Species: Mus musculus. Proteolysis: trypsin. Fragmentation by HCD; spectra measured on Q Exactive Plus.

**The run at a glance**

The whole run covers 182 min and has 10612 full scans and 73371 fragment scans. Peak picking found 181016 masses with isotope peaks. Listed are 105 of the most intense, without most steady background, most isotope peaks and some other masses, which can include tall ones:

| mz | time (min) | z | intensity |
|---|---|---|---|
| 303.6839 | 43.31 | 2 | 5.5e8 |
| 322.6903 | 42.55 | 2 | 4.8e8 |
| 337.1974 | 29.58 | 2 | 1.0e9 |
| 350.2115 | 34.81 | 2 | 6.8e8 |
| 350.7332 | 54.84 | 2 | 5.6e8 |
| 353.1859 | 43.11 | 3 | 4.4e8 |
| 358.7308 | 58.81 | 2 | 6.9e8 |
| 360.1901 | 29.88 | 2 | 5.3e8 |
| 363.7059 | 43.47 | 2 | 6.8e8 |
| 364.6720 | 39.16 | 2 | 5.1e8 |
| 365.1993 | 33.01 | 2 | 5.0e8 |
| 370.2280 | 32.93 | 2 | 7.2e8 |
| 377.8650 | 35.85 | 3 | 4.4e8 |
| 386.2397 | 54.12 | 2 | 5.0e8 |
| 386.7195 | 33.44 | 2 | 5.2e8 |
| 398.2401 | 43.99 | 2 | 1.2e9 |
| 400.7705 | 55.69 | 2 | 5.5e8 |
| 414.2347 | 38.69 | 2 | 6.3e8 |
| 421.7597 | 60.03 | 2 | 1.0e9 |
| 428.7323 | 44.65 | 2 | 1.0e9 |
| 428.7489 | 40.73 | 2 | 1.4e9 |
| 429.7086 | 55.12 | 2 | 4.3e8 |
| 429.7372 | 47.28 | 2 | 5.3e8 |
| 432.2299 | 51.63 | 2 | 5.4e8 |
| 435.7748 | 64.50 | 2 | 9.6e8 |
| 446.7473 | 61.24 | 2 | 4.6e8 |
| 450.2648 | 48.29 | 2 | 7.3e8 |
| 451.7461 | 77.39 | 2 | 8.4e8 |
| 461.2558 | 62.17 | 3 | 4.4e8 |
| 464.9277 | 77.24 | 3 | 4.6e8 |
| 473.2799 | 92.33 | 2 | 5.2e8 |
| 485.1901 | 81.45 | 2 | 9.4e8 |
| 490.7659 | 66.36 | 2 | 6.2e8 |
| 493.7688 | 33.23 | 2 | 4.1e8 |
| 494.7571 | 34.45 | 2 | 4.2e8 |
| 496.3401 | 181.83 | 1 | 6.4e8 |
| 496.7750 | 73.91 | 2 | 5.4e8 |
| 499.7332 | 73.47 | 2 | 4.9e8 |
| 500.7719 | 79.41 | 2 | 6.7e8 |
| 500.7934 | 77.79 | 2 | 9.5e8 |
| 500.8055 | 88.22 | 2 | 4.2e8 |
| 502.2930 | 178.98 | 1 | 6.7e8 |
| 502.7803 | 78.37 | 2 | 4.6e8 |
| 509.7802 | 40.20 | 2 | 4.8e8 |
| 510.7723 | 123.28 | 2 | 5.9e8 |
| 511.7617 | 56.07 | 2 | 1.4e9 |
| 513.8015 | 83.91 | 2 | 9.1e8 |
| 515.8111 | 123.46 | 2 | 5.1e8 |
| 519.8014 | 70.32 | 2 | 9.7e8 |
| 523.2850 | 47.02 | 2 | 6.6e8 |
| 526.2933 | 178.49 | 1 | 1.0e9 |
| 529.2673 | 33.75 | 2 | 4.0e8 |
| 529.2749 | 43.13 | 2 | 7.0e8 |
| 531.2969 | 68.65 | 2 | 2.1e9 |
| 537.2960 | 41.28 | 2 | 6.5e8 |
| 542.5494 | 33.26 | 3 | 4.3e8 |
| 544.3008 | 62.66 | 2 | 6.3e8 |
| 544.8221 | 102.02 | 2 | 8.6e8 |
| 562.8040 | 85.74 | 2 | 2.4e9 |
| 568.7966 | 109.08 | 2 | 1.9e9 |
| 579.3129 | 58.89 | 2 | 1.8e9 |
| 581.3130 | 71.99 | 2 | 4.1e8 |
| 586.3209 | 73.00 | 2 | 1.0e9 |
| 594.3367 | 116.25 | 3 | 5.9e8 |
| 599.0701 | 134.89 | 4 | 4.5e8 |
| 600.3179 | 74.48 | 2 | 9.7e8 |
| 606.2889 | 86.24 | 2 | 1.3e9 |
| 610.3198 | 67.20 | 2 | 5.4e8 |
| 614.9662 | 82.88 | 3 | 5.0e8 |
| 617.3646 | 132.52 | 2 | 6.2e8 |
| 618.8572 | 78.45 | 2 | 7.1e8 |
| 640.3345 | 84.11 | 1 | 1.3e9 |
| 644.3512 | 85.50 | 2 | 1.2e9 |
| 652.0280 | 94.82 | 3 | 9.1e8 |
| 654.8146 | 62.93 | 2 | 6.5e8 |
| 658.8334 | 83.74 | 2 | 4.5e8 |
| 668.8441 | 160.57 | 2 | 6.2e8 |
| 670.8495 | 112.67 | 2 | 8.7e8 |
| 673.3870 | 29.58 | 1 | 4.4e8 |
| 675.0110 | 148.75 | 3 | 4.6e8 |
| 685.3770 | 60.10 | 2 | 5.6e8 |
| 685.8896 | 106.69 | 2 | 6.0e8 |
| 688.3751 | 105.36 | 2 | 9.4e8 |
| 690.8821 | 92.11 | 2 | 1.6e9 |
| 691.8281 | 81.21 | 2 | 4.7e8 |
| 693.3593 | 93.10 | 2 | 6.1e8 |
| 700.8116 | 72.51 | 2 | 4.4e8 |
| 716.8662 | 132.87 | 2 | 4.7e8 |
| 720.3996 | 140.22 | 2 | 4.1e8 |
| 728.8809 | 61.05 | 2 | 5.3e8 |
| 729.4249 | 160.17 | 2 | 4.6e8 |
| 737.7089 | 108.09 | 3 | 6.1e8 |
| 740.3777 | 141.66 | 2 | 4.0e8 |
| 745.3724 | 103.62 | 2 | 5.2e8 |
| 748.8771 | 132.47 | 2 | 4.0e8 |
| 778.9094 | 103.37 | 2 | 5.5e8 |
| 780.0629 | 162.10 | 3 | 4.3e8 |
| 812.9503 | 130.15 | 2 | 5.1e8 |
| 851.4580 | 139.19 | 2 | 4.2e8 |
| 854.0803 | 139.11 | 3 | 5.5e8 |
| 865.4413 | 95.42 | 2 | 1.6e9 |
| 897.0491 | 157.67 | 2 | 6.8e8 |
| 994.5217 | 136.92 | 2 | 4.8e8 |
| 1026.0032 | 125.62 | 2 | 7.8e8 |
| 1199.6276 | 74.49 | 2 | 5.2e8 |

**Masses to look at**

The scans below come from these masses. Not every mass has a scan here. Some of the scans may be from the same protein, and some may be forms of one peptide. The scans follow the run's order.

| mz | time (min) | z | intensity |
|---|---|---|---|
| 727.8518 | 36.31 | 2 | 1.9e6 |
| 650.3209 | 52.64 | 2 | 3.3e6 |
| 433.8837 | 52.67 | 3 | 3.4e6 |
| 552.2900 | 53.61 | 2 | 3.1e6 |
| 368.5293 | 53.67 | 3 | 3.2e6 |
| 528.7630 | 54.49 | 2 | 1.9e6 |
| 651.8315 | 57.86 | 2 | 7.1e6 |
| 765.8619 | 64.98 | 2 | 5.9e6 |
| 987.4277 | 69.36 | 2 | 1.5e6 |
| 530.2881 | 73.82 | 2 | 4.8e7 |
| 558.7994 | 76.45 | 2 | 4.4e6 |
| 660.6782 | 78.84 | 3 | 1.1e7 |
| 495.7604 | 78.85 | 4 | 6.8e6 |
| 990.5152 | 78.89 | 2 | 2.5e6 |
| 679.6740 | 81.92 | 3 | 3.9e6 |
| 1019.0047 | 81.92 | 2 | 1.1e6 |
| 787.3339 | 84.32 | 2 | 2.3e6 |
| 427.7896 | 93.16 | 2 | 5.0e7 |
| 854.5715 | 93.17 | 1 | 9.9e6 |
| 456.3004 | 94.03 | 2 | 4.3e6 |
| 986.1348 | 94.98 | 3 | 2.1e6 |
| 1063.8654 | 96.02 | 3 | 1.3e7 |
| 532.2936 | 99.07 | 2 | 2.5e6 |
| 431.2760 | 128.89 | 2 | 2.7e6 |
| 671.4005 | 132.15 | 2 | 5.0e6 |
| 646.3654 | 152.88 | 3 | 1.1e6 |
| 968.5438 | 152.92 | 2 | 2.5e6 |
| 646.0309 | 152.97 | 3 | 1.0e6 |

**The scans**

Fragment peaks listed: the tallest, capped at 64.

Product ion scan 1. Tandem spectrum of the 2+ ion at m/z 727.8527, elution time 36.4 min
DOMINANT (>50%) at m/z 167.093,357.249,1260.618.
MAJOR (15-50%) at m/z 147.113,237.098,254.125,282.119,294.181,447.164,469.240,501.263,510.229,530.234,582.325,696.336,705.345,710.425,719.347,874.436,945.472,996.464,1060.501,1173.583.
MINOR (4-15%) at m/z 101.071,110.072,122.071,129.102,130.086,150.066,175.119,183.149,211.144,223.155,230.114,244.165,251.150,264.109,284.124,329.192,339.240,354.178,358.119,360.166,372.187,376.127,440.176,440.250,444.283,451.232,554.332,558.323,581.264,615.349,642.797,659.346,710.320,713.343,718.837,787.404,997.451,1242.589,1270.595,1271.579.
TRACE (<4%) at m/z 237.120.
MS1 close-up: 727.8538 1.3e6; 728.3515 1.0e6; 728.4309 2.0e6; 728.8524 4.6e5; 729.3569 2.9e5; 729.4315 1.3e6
Putative peptide: H[Carbamidomethyl]SLDASQGTATGPR
Estimated confidence: 0.60
Other contenders: [Carbamidomethyl]-HSLDASQGTATGPR (0.30)
Localization is not certain.
Source protein: Pyruvate dehydrogenase protein X component, mitochondrial (Pdhx, Q8BKZ9)
Ions assigned for the first candidate: 101.071 is immonium Q, 110.072 is immonium H, 167.093 is a1, 175.119 is y1, 230.114 is internal GTA, 254.125 is a2, 264.109 is b2-H2O, 282.119 is b2, 329.192 is y3, 510.229 is b4, 581.264 is b5, 659.346 is y7, 787.404 is y8, 874.436 is y9, 945.472 is y10, 1060.501 is y11, 1173.583 is y12, 1260.618 is y13

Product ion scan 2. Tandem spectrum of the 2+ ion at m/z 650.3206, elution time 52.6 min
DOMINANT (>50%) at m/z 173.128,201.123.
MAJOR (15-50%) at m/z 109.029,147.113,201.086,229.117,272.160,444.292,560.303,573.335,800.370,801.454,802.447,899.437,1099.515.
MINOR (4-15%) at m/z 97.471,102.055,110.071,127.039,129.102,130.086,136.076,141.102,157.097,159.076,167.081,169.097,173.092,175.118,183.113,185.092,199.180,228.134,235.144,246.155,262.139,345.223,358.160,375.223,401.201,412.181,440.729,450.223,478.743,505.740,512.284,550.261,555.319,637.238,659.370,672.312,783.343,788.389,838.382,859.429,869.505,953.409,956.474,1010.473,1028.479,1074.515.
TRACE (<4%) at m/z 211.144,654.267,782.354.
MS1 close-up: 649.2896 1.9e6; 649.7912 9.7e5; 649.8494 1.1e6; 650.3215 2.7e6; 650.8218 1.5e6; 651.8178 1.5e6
Putative peptide: SLAEVQC[Carbamidomethyl]HLDK
Estimated confidence: 0.99
Source protein: Inositol 1,4,5-trisphosphate-gated calcium channel ITPR1 (Itpr1, P11881)
Ions assigned: 102.055 is immonium E, 110.071 is immonium H, 129.102 is y1-H2O, 130.086 is y1-NH3, 147.113 is y1, 173.092 is internal AE-CO, 173.128 is a2, 183.113 is b2-H2O, 201.086 is internal AE, 201.123 is b2, 228.134 is internal VQ, 229.117 is internal EV, 262.139 is y2, 272.160 is b3, 375.223 is y3, 401.201 is b4, 450.223 is y7++, 505.740 is y8-H2O++, 512.284 is y4, 550.261 is y9++, 672.312 is y5, 782.354 is y6-H2O, 783.343 is y6-NH3, 800.370 is y6, 899.437 is y7, 1010.473 is y8-H2O, 1028.479 is y8, 1099.515 is y9

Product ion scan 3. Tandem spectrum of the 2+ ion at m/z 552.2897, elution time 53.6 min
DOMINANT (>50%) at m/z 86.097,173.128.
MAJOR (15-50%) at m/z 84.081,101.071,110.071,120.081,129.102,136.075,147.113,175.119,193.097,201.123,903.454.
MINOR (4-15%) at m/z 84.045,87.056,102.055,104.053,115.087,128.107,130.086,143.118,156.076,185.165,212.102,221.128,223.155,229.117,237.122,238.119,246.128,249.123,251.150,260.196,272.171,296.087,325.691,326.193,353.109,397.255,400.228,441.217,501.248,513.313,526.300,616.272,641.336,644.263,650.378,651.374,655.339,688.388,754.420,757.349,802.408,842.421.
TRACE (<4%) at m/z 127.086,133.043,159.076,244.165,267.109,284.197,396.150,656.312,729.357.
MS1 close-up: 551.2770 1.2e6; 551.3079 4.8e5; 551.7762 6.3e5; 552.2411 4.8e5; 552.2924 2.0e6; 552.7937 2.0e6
Putative peptide: TVTFEEHIK
Estimated confidence: 0.99
Source protein: Inositol 1,4,5-trisphosphate-gated calcium channel ITPR1 (Itpr1, P11881)
Ions assigned: 84.045 is immonium E-H2O, 84.081 is immonium K-NH3, 86.097 is immonium L/I, 102.055 is immonium E, 110.071 is immonium H, 120.081 is immonium F, 129.102 is y1-H2O, 130.086 is y1-NH3, 147.113 is y1, 173.128 is a2, 201.123 is b2, 221.128 is internal TF-CO, 223.155 is internal HI-CO, 249.123 is internal TF, 251.150 is internal HI, 260.196 is y2, 267.109 is internal EH, 396.150 is internal EEH, 397.255 is y3, 526.300 is y4, 655.339 is y5, 802.408 is y6, 903.454 is y7

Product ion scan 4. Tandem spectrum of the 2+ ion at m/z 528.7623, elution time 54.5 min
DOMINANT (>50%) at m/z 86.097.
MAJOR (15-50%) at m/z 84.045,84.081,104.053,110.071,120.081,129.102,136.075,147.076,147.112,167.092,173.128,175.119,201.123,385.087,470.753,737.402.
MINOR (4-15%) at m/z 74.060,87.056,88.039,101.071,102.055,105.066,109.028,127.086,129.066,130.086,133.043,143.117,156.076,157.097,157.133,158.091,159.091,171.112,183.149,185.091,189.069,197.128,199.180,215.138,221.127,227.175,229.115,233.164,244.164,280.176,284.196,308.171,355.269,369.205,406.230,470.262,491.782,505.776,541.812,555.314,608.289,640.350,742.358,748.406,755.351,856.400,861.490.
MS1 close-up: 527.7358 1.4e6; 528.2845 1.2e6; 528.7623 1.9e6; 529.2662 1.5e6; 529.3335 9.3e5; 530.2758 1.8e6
Putative peptide: SLTFSDASTK
Estimated confidence: 0.99
Source protein: Metabotropic glutamate receptor 1 (Grm1, P97772)
Ions assigned: 74.060 is immonium T, 84.081 is immonium K-NH3, 86.097 is immonium L/I, 88.039 is immonium D, 120.081 is immonium F, 129.102 is y1-H2O, 130.086 is y1-NH3, 147.112 is y1, 173.128 is a2, 201.123 is b2, 406.230 is y4, 608.289 is y6, 755.351 is y7, 856.400 is y8

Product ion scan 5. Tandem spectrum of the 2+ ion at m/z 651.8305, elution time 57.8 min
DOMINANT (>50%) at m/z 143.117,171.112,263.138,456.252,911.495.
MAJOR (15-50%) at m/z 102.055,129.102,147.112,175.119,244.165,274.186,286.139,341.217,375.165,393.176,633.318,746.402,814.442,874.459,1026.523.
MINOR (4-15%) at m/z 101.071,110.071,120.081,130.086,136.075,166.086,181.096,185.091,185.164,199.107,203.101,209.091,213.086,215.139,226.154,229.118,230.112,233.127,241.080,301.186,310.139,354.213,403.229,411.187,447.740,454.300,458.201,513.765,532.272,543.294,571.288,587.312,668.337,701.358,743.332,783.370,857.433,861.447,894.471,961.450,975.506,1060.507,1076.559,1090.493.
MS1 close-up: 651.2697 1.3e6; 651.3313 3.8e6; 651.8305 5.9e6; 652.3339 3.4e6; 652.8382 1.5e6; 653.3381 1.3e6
Putative peptide: EPTTQITEEVR
Estimated confidence: 0.99
Source protein: Inositol 1,4,5-trisphosphate-gated calcium channel ITPR1 (Itpr1, P11881)
Ions assigned: 101.071 is immonium Q, 102.055 is a1, 175.119 is y1, 199.107 is a2, 209.091 is b2-H2O, 274.186 is y2, 310.139 is b3-H2O, 403.229 is y3, 411.187 is b4-H2O, 532.272 is y4, 587.312 is y10++, 633.318 is y5, 746.402 is y6, 857.433 is y7-NH3, 874.459 is y7, 975.506 is y8, 1076.559 is y9

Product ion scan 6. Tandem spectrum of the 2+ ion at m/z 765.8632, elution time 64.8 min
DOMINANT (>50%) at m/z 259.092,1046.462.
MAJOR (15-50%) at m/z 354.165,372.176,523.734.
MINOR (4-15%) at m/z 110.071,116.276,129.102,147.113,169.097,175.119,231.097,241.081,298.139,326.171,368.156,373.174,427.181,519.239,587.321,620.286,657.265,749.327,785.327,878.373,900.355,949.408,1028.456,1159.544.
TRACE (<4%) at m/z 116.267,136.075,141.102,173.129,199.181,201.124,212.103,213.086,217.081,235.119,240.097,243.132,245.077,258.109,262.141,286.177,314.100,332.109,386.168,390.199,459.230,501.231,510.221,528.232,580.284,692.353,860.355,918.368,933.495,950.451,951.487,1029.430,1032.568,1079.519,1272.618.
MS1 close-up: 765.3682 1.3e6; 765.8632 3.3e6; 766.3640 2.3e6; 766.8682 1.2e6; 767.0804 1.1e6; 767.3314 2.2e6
Putative peptide: EELLPAEETEQDK
Estimated confidence: 0.99
Source protein: Inositol 1,4,5-trisphosphate-gated calcium channel ITPR1 (Itpr1, P11881)
Ions assigned: 129.102 is y1-H2O, 141.102 is internal PA-CO, 147.113 is y1, 169.097 is internal PA, 231.097 is a2, 240.097 is internal EQ-H2O, 241.081 is b2-H2O, 243.132 is internal EL, 258.109 is internal EQ, 259.092 is b2, 262.141 is y2, 298.139 is internal PAE, 354.165 is b3-H2O, 372.176 is b3, 373.174 is y3-NH3, 390.199 is y3, 427.181 is internal PAEE, 501.231 is y4-H2O, 519.239 is y4, 523.734 is y9++, 528.232 is internal PAEET, 580.284 is y10++, 620.286 is y5, 749.327 is y6, 860.355 is y7-H2O, 878.373 is y7, 949.408 is y8, 1028.456 is y9-H2O, 1029.430 is y9-NH3, 1046.462 is y9, 1159.544 is y10, 1272.618 is y11

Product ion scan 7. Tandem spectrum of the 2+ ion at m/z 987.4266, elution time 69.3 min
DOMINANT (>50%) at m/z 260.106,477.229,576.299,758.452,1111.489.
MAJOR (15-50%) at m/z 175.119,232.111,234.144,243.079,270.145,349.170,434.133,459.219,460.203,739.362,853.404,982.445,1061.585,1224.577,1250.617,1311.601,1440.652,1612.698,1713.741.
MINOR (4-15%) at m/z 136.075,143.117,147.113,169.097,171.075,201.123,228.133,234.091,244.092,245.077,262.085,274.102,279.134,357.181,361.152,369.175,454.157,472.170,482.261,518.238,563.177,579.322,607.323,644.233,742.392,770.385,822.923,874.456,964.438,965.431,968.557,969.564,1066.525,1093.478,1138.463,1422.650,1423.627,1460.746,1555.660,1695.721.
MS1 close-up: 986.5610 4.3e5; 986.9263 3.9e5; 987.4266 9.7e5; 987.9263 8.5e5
Putative peptide: VC[Carbamidomethyl]TGN[Deamidated]ESLEENYVQDSK at M+1
Estimated confidence: 0.90
Source protein: Metabotropic glutamate receptor 1 (Grm1, P97772)
Ions assigned: 136.075 is immonium Y, 147.113 is y1, 201.123 is internal SL, 228.133 is internal VQ, 232.111 is a2, 234.091 is internal C[Carbamidomethyl]T-CO, 234.144 is y2, 244.092 is internal EN, 245.077 is internal N[Deamidated]E, 260.106 is b2, 262.085 is internal C[Carbamidomethyl]T, 274.102 is internal TGN[Deamidated], 349.170 is y3, 361.152 is b3, 434.133 is internal C[Carbamidomethyl]TGN[Deamidated], 459.219 is y4-H2O, 460.203 is y4-NH3, 477.229 is y4, 576.299 is y5, 644.233 is b6-H2O, 739.362 is y6, 853.404 is y7, 964.438 is y8-H2O, 965.431 is y8-NH3, 982.445 is y8, 1093.478 is y9-H2O, 1111.489 is y9, 1224.577 is y10, 1311.601 is y11, 1422.650 is y12-H2O, 1423.627 is y12-NH3, 1440.652 is y12, 1555.660 is y13, 1612.698 is y14, 1695.721 is y15-H2O, 1713.741 is y15

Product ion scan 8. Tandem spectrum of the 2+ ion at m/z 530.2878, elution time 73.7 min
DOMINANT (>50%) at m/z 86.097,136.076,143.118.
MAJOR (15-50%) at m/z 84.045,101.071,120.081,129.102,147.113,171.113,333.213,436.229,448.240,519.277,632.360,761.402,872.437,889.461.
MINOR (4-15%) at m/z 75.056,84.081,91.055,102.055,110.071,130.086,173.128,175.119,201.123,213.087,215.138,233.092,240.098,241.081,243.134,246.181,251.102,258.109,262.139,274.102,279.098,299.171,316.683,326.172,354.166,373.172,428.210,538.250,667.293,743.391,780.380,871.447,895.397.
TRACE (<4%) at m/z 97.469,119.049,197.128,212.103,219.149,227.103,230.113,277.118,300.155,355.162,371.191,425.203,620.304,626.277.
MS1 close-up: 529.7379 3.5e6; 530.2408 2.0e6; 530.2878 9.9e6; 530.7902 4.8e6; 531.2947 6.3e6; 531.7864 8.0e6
Putative peptide: GIQEIADSVK
Estimated confidence: 0.99
Source protein: Pyruvate dehydrogenase protein X component, mitochondrial (Pdhx, Q8BKZ9)
Ions assigned: 84.045 is immonium E-H2O, 84.081 is immonium K-NH3, 86.097 is immonium L/I, 101.071 is immonium Q, 102.055 is immonium E, 129.102 is y1-H2O, 130.086 is y1-NH3, 143.118 is a2, 147.113 is y1, 171.113 is b2, 215.138 is internal EI-CO, 230.113 is internal QE-CO, 240.098 is internal QE-H2O, 243.134 is internal EI, 246.181 is y2, 258.109 is internal QE, 274.102 is internal ADS, 299.171 is b3, 300.155 is internal IAD, 316.683 is y6++, 333.213 is y3, 371.191 is internal IQE, 373.172 is internal ADSV, 428.210 is b4, 436.229 is y8-H2O++, 448.240 is y4, 519.277 is y5, 632.360 is y6, 743.391 is y7-H2O, 761.402 is y7, 871.447 is y8-H2O, 872.437 is y8-NH3, 889.461 is y8

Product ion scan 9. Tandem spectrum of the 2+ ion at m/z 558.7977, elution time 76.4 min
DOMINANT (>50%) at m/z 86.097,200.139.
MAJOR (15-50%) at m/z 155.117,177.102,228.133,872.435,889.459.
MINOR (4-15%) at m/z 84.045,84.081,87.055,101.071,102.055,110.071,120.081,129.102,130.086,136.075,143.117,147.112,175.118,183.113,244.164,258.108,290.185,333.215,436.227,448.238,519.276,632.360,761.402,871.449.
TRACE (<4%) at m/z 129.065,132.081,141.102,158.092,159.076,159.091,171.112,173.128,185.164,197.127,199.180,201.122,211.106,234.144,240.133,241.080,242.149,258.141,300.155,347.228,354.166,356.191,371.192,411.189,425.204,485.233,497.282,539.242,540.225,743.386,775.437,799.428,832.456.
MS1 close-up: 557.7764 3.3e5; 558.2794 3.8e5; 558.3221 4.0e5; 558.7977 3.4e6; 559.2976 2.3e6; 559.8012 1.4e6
Compared with scan 8, this peptide measures about 57.02 Da heavier. Shared peaks include that scan's y1, y3, y4, y5, y6, y7 and y8. Moved by the same mass: that scan's b2 to 228.133, b3 to 356.191, b4 to 485.233.
Putative peptide: [Carbamidomethyl]-GIQEIADSVK
Estimated confidence: 0.65
Source protein: Pyruvate dehydrogenase protein X component, mitochondrial (Pdhx, Q8BKZ9), if the peptide is right
Ions assigned: 84.045 is immonium E-H2O, 84.081 is immonium K-NH3, 86.097 is immonium L/I, 87.055 is a1, 101.071 is immonium Q, 102.055 is immonium E, 129.102 is y1-H2O, 130.086 is y1-NH3, 147.112 is y1, 200.139 is a2, 228.133 is b2, 242.149 is internal IQ, 258.108 is internal QE, 300.155 is internal IAD, 333.215 is y3, 356.191 is b3, 371.192 is internal IQE, 436.227 is y8-H2O++, 448.238 is y4, 485.233 is b4, 519.276 is y5, 632.360 is y6, 743.386 is y7-H2O, 761.402 is y7, 871.449 is y8-H2O, 872.435 is y8-NH3, 889.459 is y8

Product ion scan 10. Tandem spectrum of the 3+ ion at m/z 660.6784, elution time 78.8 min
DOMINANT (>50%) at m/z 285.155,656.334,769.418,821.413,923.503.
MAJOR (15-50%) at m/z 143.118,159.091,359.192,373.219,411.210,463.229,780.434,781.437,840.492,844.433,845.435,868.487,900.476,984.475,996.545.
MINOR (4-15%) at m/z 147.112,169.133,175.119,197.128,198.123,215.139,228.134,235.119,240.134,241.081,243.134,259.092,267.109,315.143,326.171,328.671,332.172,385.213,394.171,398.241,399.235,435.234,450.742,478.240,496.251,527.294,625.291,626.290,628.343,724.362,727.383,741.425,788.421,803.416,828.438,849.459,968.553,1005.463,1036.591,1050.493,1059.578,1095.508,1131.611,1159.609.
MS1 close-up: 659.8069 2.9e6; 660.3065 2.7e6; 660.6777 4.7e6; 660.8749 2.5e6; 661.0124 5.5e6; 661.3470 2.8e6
Putative peptide: RELQELVQYPVEHPDK
Estimated confidence: 0.99
Source protein: Transitional endoplasmic reticulum ATPase (Vcp, Q01853)
Ions assigned: 147.112 is y1, 169.133 is internal PV-CO, 197.128 is internal PV, 215.139 is internal EL-CO, 228.134 is internal VQ, 235.119 is internal HP, 243.134 is internal EL, 267.109 is internal EH, 326.171 is internal PVE, 328.671 is b5++, 359.192 is y3, 385.213 is b6++, 399.235 is b3, 411.210 is y7++, 463.229 is internal PVEH, 478.240 is y4-H2O, 496.251 is y4, 527.294 is b4, 625.291 is y5, 628.343 is a5, 656.334 is b5, 724.362 is y6, 741.425 is a6, 769.418 is b6, 821.413 is y7, 840.492 is a7, 868.487 is b7, 968.553 is a8, 984.475 is y8, 996.545 is b8, 1095.508 is y9-NH3, 1131.611 is a9, 1159.609 is b9

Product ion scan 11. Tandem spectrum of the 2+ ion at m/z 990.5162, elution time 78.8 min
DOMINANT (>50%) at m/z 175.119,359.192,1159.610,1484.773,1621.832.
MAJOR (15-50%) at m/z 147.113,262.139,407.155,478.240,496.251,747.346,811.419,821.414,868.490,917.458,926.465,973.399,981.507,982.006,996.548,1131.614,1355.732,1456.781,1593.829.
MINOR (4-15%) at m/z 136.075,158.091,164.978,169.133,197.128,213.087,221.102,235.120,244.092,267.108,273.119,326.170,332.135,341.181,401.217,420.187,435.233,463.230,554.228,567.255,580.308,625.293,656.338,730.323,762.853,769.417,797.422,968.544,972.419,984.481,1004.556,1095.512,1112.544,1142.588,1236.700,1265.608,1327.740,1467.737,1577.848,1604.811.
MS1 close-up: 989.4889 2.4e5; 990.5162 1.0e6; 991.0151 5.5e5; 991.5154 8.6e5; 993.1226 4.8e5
Same neutral mass as scan 10, in a different charge state and at about the same time. Shared peaks include scan 10's b8, b9, y1, y3, y4, y5, y7 and y8.
Putative peptide: RELQELVQYPVEHPDK
Estimated confidence: 0.99
Source protein: Transitional endoplasmic reticulum ATPase (Vcp, Q01853)
Ions assigned: 136.075 is immonium Y, 147.113 is y1, 169.133 is internal PV-CO, 197.128 is internal PV, 213.087 is internal PD, 235.120 is internal HP, 262.139 is y2, 267.108 is internal EH, 326.170 is internal PVE, 341.181 is y3-H2O, 359.192 is y3, 463.230 is internal PVEH, 478.240 is y4-H2O, 496.251 is y4, 580.308 is b9++, 625.293 is y5, 656.338 is b5, 769.417 is b6, 811.419 is b13++, 821.414 is y7, 868.490 is b7, 917.458 is b15++, 981.507 is precursor-H2O++, 982.006 is precursor-NH3++, 984.481 is y8, 996.548 is b8, 1095.512 is y9-NH3, 1112.544 is y9, 1131.614 is a9, 1142.588 is b9-NH3, 1159.610 is b9, 1327.740 is a11, 1355.732 is b11, 1456.781 is a12, 1467.737 is b12-NH3, 1484.773 is b12, 1593.829 is a13, 1604.811 is b13-NH3, 1621.832 is b13

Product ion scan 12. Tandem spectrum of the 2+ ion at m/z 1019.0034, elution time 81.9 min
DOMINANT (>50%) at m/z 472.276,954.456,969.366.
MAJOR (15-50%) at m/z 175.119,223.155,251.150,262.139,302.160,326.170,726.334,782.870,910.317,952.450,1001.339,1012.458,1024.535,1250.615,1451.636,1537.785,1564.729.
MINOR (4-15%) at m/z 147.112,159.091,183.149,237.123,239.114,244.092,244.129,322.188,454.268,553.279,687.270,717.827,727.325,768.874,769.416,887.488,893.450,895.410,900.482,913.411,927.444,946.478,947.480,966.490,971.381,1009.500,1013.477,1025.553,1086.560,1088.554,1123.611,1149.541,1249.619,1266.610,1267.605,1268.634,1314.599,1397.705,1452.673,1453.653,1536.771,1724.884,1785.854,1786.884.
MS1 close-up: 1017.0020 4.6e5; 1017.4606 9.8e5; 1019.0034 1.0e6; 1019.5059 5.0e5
Putative peptide: HLC[Carbamidomethyl]TNTWVHSTNIPIDK at M+1
Estimated confidence: 0.99
Source protein: Inositol 1,4,5-trisphosphate-gated calcium channel ITPR1 (Itpr1, P11881)
Ions assigned: 147.112 is y1, 159.091 is immonium W, 223.155 is a2, 244.129 is y2-H2O, 251.150 is b2, 262.139 is y2, 326.170 is internal PID, 454.268 is y4-H2O, 472.276 is y4, 717.827 is b12-NH3++, 726.334 is b12++, 727.325 is b6, 782.870 is b13++, 887.488 is y8, 893.450 is y15++, 913.411 is b7, 1009.500 is precursor-H2O++, 1012.458 is b8, 1024.535 is y9, 1123.611 is y10, 1149.541 is b9, 1451.636 is b12, 1564.729 is b13, 1785.854 is y15

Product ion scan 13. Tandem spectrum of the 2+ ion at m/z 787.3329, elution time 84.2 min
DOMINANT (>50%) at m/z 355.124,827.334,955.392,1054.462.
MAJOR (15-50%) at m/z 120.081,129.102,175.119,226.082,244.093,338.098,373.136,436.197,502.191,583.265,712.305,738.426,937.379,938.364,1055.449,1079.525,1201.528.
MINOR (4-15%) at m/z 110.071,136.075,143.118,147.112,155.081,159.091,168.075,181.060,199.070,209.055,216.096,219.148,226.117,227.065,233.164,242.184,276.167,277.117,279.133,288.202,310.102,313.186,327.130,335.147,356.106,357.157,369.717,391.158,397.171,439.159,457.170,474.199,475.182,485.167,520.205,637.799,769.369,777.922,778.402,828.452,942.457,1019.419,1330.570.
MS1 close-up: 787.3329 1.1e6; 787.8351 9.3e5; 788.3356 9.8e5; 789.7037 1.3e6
Putative peptide: ENEFVQDEFTC[Carbamidomethyl]R
Estimated confidence: 0.99
Source protein: Metabotropic glutamate receptor 1 (Grm1, P97772)
Ions assigned: 120.081 is immonium F, 175.119 is y1, 216.096 is a2, 226.082 is b2-H2O, 227.065 is b2-NH3, 244.093 is b2, 277.117 is internal EF, 335.147 is y2, 355.124 is b3-H2O, 356.106 is b3-NH3, 373.136 is b3, 391.158 is internal NEF, 436.197 is y3, 502.191 is b4-H2O, 520.205 is b4, 583.265 is y4, 712.305 is y5, 827.334 is y6, 937.379 is y7-H2O, 938.364 is y7-NH3, 955.392 is y7, 1054.462 is y8, 1201.528 is y9, 1330.570 is y10

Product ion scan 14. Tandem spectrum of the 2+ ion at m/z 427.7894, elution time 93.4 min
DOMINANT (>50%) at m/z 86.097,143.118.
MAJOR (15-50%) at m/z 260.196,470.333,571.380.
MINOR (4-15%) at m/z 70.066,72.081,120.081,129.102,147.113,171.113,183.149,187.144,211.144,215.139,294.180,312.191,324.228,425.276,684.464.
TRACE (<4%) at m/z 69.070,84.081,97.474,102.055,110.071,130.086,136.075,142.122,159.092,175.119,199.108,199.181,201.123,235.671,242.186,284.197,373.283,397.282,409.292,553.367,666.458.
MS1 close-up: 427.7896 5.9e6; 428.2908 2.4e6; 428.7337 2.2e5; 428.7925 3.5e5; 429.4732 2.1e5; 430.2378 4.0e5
Putative peptide: GLITPIIK
Estimated confidence: 0.99
Source protein: Pyruvate dehydrogenase protein X component, mitochondrial (Pdhx, Q8BKZ9)
Ions assigned: 70.066 is immonium P, 84.081 is immonium K-NH3, 86.097 is immonium L/I, 129.102 is y1-H2O, 130.086 is y1-NH3, 143.118 is a2, 147.113 is y1, 171.113 is b2, 183.149 is internal PI-CO, 187.144 is internal IT-CO, 199.108 is internal TP, 211.144 is internal PI, 215.139 is internal IT, 235.671 is y4++, 242.186 is y2-H2O, 260.196 is y2, 284.197 is b3, 294.180 is internal ITP-H2O, 312.191 is internal ITP, 324.228 is internal PII, 373.283 is y3, 425.276 is internal LITP, 470.333 is y4, 553.367 is y5-H2O, 571.380 is y5, 666.458 is y6-H2O, 684.464 is y6

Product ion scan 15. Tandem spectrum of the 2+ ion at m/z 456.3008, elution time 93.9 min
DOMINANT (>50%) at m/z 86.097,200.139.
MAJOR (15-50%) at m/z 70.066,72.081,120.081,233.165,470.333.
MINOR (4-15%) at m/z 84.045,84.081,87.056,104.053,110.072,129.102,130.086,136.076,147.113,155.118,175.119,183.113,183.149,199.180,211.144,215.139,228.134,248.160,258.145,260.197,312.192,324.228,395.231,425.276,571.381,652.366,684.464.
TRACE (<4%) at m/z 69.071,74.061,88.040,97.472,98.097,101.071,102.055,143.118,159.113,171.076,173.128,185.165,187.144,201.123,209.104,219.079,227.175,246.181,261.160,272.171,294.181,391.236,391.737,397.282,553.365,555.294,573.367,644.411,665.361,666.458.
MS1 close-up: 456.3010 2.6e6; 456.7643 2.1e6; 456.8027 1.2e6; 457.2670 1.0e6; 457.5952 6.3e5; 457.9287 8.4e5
Against scan 14, the neutral mass is about 57.02 Da heavier. Shared peaks include scan 14's y1, y2, y4, y5 and y6. Moved by the same mass: scan 14's b2 to 228.134.
Putative peptide: [Carbamidomethyl]-GLITPIIK
Estimated confidence: 0.70
Source protein: Pyruvate dehydrogenase protein X component, mitochondrial (Pdhx, Q8BKZ9), if the peptide is right
Ions assigned: 70.066 is immonium P, 74.061 is immonium T, 84.081 is immonium K-NH3, 86.097 is immonium L/I, 87.056 is a1, 129.102 is y1-H2O, 130.086 is y1-NH3, 147.113 is y1, 183.149 is internal PI-CO, 187.144 is internal IT-CO, 199.180 is internal LI-CO, 200.139 is a2, 211.144 is internal PI, 215.139 is internal IT, 227.175 is internal LI, 228.134 is b2, 260.197 is y2, 294.181 is internal ITP-H2O, 312.192 is internal ITP, 324.228 is internal PII, 425.276 is internal LITP, 470.333 is y4, 553.365 is y5-H2O, 571.381 is y5, 666.458 is y6-H2O, 684.464 is y6

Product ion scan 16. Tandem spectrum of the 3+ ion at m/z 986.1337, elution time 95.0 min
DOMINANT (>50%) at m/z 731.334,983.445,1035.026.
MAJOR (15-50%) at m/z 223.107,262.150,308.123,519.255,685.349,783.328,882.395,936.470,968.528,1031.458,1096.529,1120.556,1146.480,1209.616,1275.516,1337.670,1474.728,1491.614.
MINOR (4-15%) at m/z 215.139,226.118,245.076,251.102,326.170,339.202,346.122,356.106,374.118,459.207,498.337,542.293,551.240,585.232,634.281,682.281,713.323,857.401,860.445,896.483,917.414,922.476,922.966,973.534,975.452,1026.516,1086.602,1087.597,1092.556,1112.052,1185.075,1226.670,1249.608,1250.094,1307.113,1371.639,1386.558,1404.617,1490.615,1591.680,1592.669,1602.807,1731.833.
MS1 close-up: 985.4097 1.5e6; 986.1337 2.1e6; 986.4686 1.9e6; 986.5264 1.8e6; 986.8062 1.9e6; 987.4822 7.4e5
Putative peptide: LTEDEEGNPQLQQHQLITVTMSSDSR
Estimated confidence: 0.99
Source protein: Pyruvate dehydrogenase protein X component, mitochondrial (Pdhx, Q8BKZ9)
Ions assigned: 215.139 is b2, 226.118 is internal PQ, 245.076 is internal ED, 262.150 is y2, 326.170 is b3-H2O, 339.202 is internal PQL, 346.122 is internal TED, 356.106 is internal EDE-H2O, 374.118 is internal EDE, 459.207 is b4, 551.240 is y5, 682.281 is y6, 783.328 is y7, 882.395 is y8, 922.476 is y16++, 983.445 is y9, 1026.516 is y18-NH3++, 1035.026 is y18++, 1096.529 is y10, 1112.052 is y20-NH3++, 1120.556 is y20++, 1185.075 is y21++, 1209.616 is y11, 1249.608 is y22++, 1307.113 is y23++, 1337.670 is y12, 1371.639 is y24++, 1474.728 is y13

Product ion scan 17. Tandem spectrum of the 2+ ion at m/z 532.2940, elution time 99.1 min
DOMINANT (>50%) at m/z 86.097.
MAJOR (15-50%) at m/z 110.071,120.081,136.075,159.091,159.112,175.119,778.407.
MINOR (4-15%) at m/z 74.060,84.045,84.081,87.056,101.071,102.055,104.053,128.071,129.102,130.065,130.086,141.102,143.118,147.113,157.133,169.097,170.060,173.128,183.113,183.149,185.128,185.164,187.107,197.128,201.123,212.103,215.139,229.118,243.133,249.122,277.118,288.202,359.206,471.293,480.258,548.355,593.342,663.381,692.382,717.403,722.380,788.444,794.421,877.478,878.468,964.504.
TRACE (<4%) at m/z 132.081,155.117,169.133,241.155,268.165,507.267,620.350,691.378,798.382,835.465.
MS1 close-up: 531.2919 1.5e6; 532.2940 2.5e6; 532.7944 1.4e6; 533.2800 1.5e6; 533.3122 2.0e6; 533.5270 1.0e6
Putative peptide: VSVN[Deamidated]DFIIR
Estimated confidence: 0.99
Source protein: Pyruvate dehydrogenase protein X component, mitochondrial (Pdhx, Q8BKZ9)
Ions assigned: 86.097 is immonium L/I, 120.081 is immonium F, 159.112 is a2, 169.097 is b2-H2O, 175.119 is y1, 187.107 is b2, 268.165 is b3-H2O, 288.202 is y2, 548.355 is y4, 663.381 is y5, 778.407 is y6, 877.478 is y7, 964.504 is y8

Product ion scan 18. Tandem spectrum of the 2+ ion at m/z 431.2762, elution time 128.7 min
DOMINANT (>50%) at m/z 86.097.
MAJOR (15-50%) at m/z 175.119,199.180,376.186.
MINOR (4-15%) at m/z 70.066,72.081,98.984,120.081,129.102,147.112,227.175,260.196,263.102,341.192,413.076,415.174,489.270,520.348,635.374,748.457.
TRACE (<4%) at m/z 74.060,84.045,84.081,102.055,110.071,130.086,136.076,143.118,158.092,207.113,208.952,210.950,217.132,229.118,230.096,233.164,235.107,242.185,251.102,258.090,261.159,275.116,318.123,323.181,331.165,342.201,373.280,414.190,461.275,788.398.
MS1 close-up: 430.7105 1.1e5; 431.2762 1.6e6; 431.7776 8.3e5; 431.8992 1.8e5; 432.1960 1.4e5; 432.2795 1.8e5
Putative peptide: LLDFLIK
Estimated confidence: 0.85
Other contenders: LLDFILK (0.10)
Leucine and isoleucine cannot be told apart here.
Source protein: Metabotropic glutamate receptor 1 (Grm1, P97772)
Ions assigned for the first candidate: 84.081 is immonium K-NH3, 86.097 is immonium L/I, 120.081 is immonium F, 129.102 is y1-H2O, 130.086 is y1-NH3, 147.112 is y1, 199.180 is a2, 227.175 is b2, 229.118 is internal LD, 233.164 is internal FL-CO, 235.107 is internal DF-CO, 242.185 is y2-H2O, 260.196 is y2, 261.159 is internal FL, 263.102 is internal DF, 342.201 is b3, 373.280 is y3, 376.186 is internal LDF, 461.275 is a4, 489.270 is b4, 520.348 is y4, 635.374 is y5, 748.457 is y6

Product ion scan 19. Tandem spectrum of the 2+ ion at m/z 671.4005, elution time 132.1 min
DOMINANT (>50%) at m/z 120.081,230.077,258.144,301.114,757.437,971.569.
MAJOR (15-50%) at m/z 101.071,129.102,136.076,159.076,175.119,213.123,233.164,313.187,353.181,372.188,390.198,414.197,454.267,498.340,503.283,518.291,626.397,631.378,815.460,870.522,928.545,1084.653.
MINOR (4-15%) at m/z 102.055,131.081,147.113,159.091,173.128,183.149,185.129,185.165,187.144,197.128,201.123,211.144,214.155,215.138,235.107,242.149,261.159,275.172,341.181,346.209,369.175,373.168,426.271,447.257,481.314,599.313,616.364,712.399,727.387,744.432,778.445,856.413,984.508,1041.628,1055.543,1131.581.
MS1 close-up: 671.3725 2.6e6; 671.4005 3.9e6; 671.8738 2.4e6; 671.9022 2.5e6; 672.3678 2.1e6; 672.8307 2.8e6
Putative peptide: SAVITIMQPILR
Estimated confidence: 0.99
Source protein: Inositol 1,4,5-trisphosphate-gated calcium channel ITPR1 (Itpr1, P11881)
Ions assigned: 101.071 is immonium Q, 131.081 is a2, 159.076 is b2, 175.119 is y1, 258.144 is b3, 454.267 is b5-H2O, 481.314 is y4-NH3, 498.340 is y4, 626.397 is y5, 757.437 is y6, 870.522 is y7, 971.569 is y8, 1084.653 is y9

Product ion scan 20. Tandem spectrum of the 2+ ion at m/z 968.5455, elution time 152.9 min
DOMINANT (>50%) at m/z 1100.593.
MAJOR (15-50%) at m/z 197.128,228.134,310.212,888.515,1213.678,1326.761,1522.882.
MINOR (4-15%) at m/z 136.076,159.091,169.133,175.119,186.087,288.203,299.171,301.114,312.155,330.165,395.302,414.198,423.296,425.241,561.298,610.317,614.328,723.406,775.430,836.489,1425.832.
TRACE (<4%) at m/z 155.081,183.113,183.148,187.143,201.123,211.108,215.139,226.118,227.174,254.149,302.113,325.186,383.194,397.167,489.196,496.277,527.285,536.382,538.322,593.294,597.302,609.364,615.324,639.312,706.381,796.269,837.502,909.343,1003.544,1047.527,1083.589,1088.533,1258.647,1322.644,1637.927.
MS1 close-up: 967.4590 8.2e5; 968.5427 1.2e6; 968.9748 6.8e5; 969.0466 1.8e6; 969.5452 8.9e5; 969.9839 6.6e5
Putative peptide: INADPVLLPN[Deamidated]ITLGSEIR
Estimated confidence: 0.99
Source protein: Metabotropic glutamate receptor 1 (Grm1, P97772)
Ions assigned: 169.133 is internal PV-CO, 175.119 is y1, 186.087 is internal NA, 187.143 is internal IT-CO, 197.128 is internal PV, 211.108 is b2-NH3, 215.139 is internal IT, 227.174 is internal LL, 228.134 is b2, 288.203 is y2, 299.171 is b3, 301.114 is internal NAD, 310.212 is internal PVL, 312.155 is internal DPV, 330.165 is internal N[Deamidated]IT, 383.194 is internal ADPV, 414.198 is b4, 423.296 is internal PVLL, 425.241 is internal DPVL, 561.298 is y5, 593.294 is b6-NH3, 610.317 is b6, 706.381 is b7-NH3, 723.406 is b7, 775.430 is y7, 836.489 is b8, 888.515 is y8, 1003.544 is y9, 1100.593 is y10, 1213.678 is y11, 1326.761 is y12, 1425.832 is y13, 1522.882 is y14

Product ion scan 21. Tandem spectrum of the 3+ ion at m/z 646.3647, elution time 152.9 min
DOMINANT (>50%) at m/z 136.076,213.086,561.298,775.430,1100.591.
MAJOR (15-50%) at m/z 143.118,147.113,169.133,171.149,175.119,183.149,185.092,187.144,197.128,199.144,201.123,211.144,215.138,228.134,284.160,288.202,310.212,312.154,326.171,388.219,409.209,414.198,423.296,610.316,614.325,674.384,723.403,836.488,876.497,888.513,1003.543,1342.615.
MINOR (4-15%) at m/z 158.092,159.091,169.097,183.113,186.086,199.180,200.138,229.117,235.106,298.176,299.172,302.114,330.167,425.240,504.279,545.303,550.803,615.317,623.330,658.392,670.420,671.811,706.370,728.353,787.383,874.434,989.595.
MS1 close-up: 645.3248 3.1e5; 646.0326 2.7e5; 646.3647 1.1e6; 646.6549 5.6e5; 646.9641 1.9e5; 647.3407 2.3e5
Putative peptide: INADPVLLPN[Deamidated]ITLGSEIR at M+1
Estimated confidence: 0.90
Source protein: Metabotropic glutamate receptor 1 (Grm1, P97772)
Ions assigned: 158.092 is y1-NH3, 169.133 is internal PV-CO, 175.119 is y1, 183.149 is internal LP-CO, 185.092 is internal DP-CO, 186.086 is internal NA, 187.144 is internal IT-CO, 197.128 is internal PV, 200.138 is a2, 201.123 is internal N[Deamidated]I-CO, 211.144 is internal LP, 213.086 is internal DP, 215.138 is internal IT, 228.134 is b2, 229.117 is internal N[Deamidated]I, 288.202 is y2, 299.172 is b3, 310.212 is internal PVL, 312.154 is internal DPV, 326.171 is internal LPN[Deamidated], 330.167 is internal N[Deamidated]IT, 388.219 is y7++, 414.198 is b4, 423.296 is internal PVLL, 425.240 is internal DPVL, 504.279 is y4, 550.803 is y10++, 561.298 is y5, 610.316 is b6, 674.384 is y6, 706.370 is b7-NH3, 723.403 is b7, 775.430 is y7, 836.488 is b8, 888.513 is y8, 1003.543 is y9, 1100.591 is y10

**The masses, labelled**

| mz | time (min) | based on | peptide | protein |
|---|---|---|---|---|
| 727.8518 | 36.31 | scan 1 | H[Carbamidomethyl]SLDASQGTATGPR (site uncertain) | Pdhx |
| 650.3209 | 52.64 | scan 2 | SLAEVQC[Carbamidomethyl]HLDK | Itpr1 |
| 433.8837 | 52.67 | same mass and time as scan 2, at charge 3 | SLAEVQC[Carbamidomethyl]HLDK | Itpr1 |
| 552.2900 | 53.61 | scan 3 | TVTFEEHIK | Itpr1 |
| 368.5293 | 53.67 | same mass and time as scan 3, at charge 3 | TVTFEEHIK | Itpr1 |
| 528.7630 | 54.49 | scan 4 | SLTFSDASTK | Grm1 |
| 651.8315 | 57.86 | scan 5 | EPTTQITEEVR | Itpr1 |
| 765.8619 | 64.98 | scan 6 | EELLPAEETEQDK | Itpr1 |
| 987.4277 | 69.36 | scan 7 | VC[Carbamidomethyl]TGN[Deamidated]ESLEENYVQDSK at M+1 | Grm1 |
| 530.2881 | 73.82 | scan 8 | GIQEIADSVK | Pdhx |
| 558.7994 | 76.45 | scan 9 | [Carbamidomethyl]-GIQEIADSVK (uncertain) | Pdhx, if the peptide is right |
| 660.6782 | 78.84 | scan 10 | RELQELVQYPVEHPDK | Vcp |
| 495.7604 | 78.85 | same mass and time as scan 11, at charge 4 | RELQELVQYPVEHPDK | Vcp |
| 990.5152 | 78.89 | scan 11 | RELQELVQYPVEHPDK | Vcp |
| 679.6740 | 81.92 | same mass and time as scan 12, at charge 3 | HLC[Carbamidomethyl]TNTWVHSTNIPIDK at M+1 | Itpr1 |
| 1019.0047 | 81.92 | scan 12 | HLC[Carbamidomethyl]TNTWVHSTNIPIDK at M+1 | Itpr1 |
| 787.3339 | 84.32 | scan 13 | ENEFVQDEFTC[Carbamidomethyl]R | Grm1 |
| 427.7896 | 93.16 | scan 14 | GLITPIIK | Pdhx |
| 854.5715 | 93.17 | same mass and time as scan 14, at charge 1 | GLITPIIK | Pdhx |
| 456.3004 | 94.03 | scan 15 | [Carbamidomethyl]-GLITPIIK (uncertain) | Pdhx, if the peptide is right |
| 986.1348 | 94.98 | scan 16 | LTEDEEGNPQLQQHQLITVTMSSDSR | Pdhx |
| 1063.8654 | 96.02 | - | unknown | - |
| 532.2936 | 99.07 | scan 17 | VSVN[Deamidated]DFIIR | Pdhx |
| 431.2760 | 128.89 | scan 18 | LLDFLIK | Grm1 |
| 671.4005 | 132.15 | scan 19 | SAVITIMQPILR | Itpr1 |
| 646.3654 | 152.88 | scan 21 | INADPVLLPN[Deamidated]ITLGSEIR at M+1 | Grm1 |
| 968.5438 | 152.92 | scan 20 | INADPVLLPN[Deamidated]ITLGSEIR | Grm1 |
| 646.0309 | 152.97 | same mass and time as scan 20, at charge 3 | INADPVLLPN[Deamidated]ITLGSEIR | Grm1 |

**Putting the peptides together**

- Scans 1, 8, 14, 16 and 17: 5 peptides of Pyruvate dehydrogenase protein X component, mitochondrial (Pdhx, Q8BKZ9). These scans cover residues 195-208, 326-334, 372-379, 385-394 and 451-476 of its 501 residues. Scans 9 and 15 may belong here too.
- Scans 2, 3, 5, 6, 12 and 19: 6 peptides of Inositol 1,4,5-trisphosphate-gated calcium channel ITPR1 (Itpr1, P11881). These scans cover residues 392-408, 1790-1800, 1902-1912, 1959-1970, 2511-2523 and 2624-2632 of its 2749 residues.
- Scans 4, 7, 13, 18, 20 and 21: 5 peptides of Metabotropic glutamate receptor 1 (Grm1, P97772). These scans cover residues 89-106, 393-409, 450-456, 552-563 and 943-952 of its 1199 residues.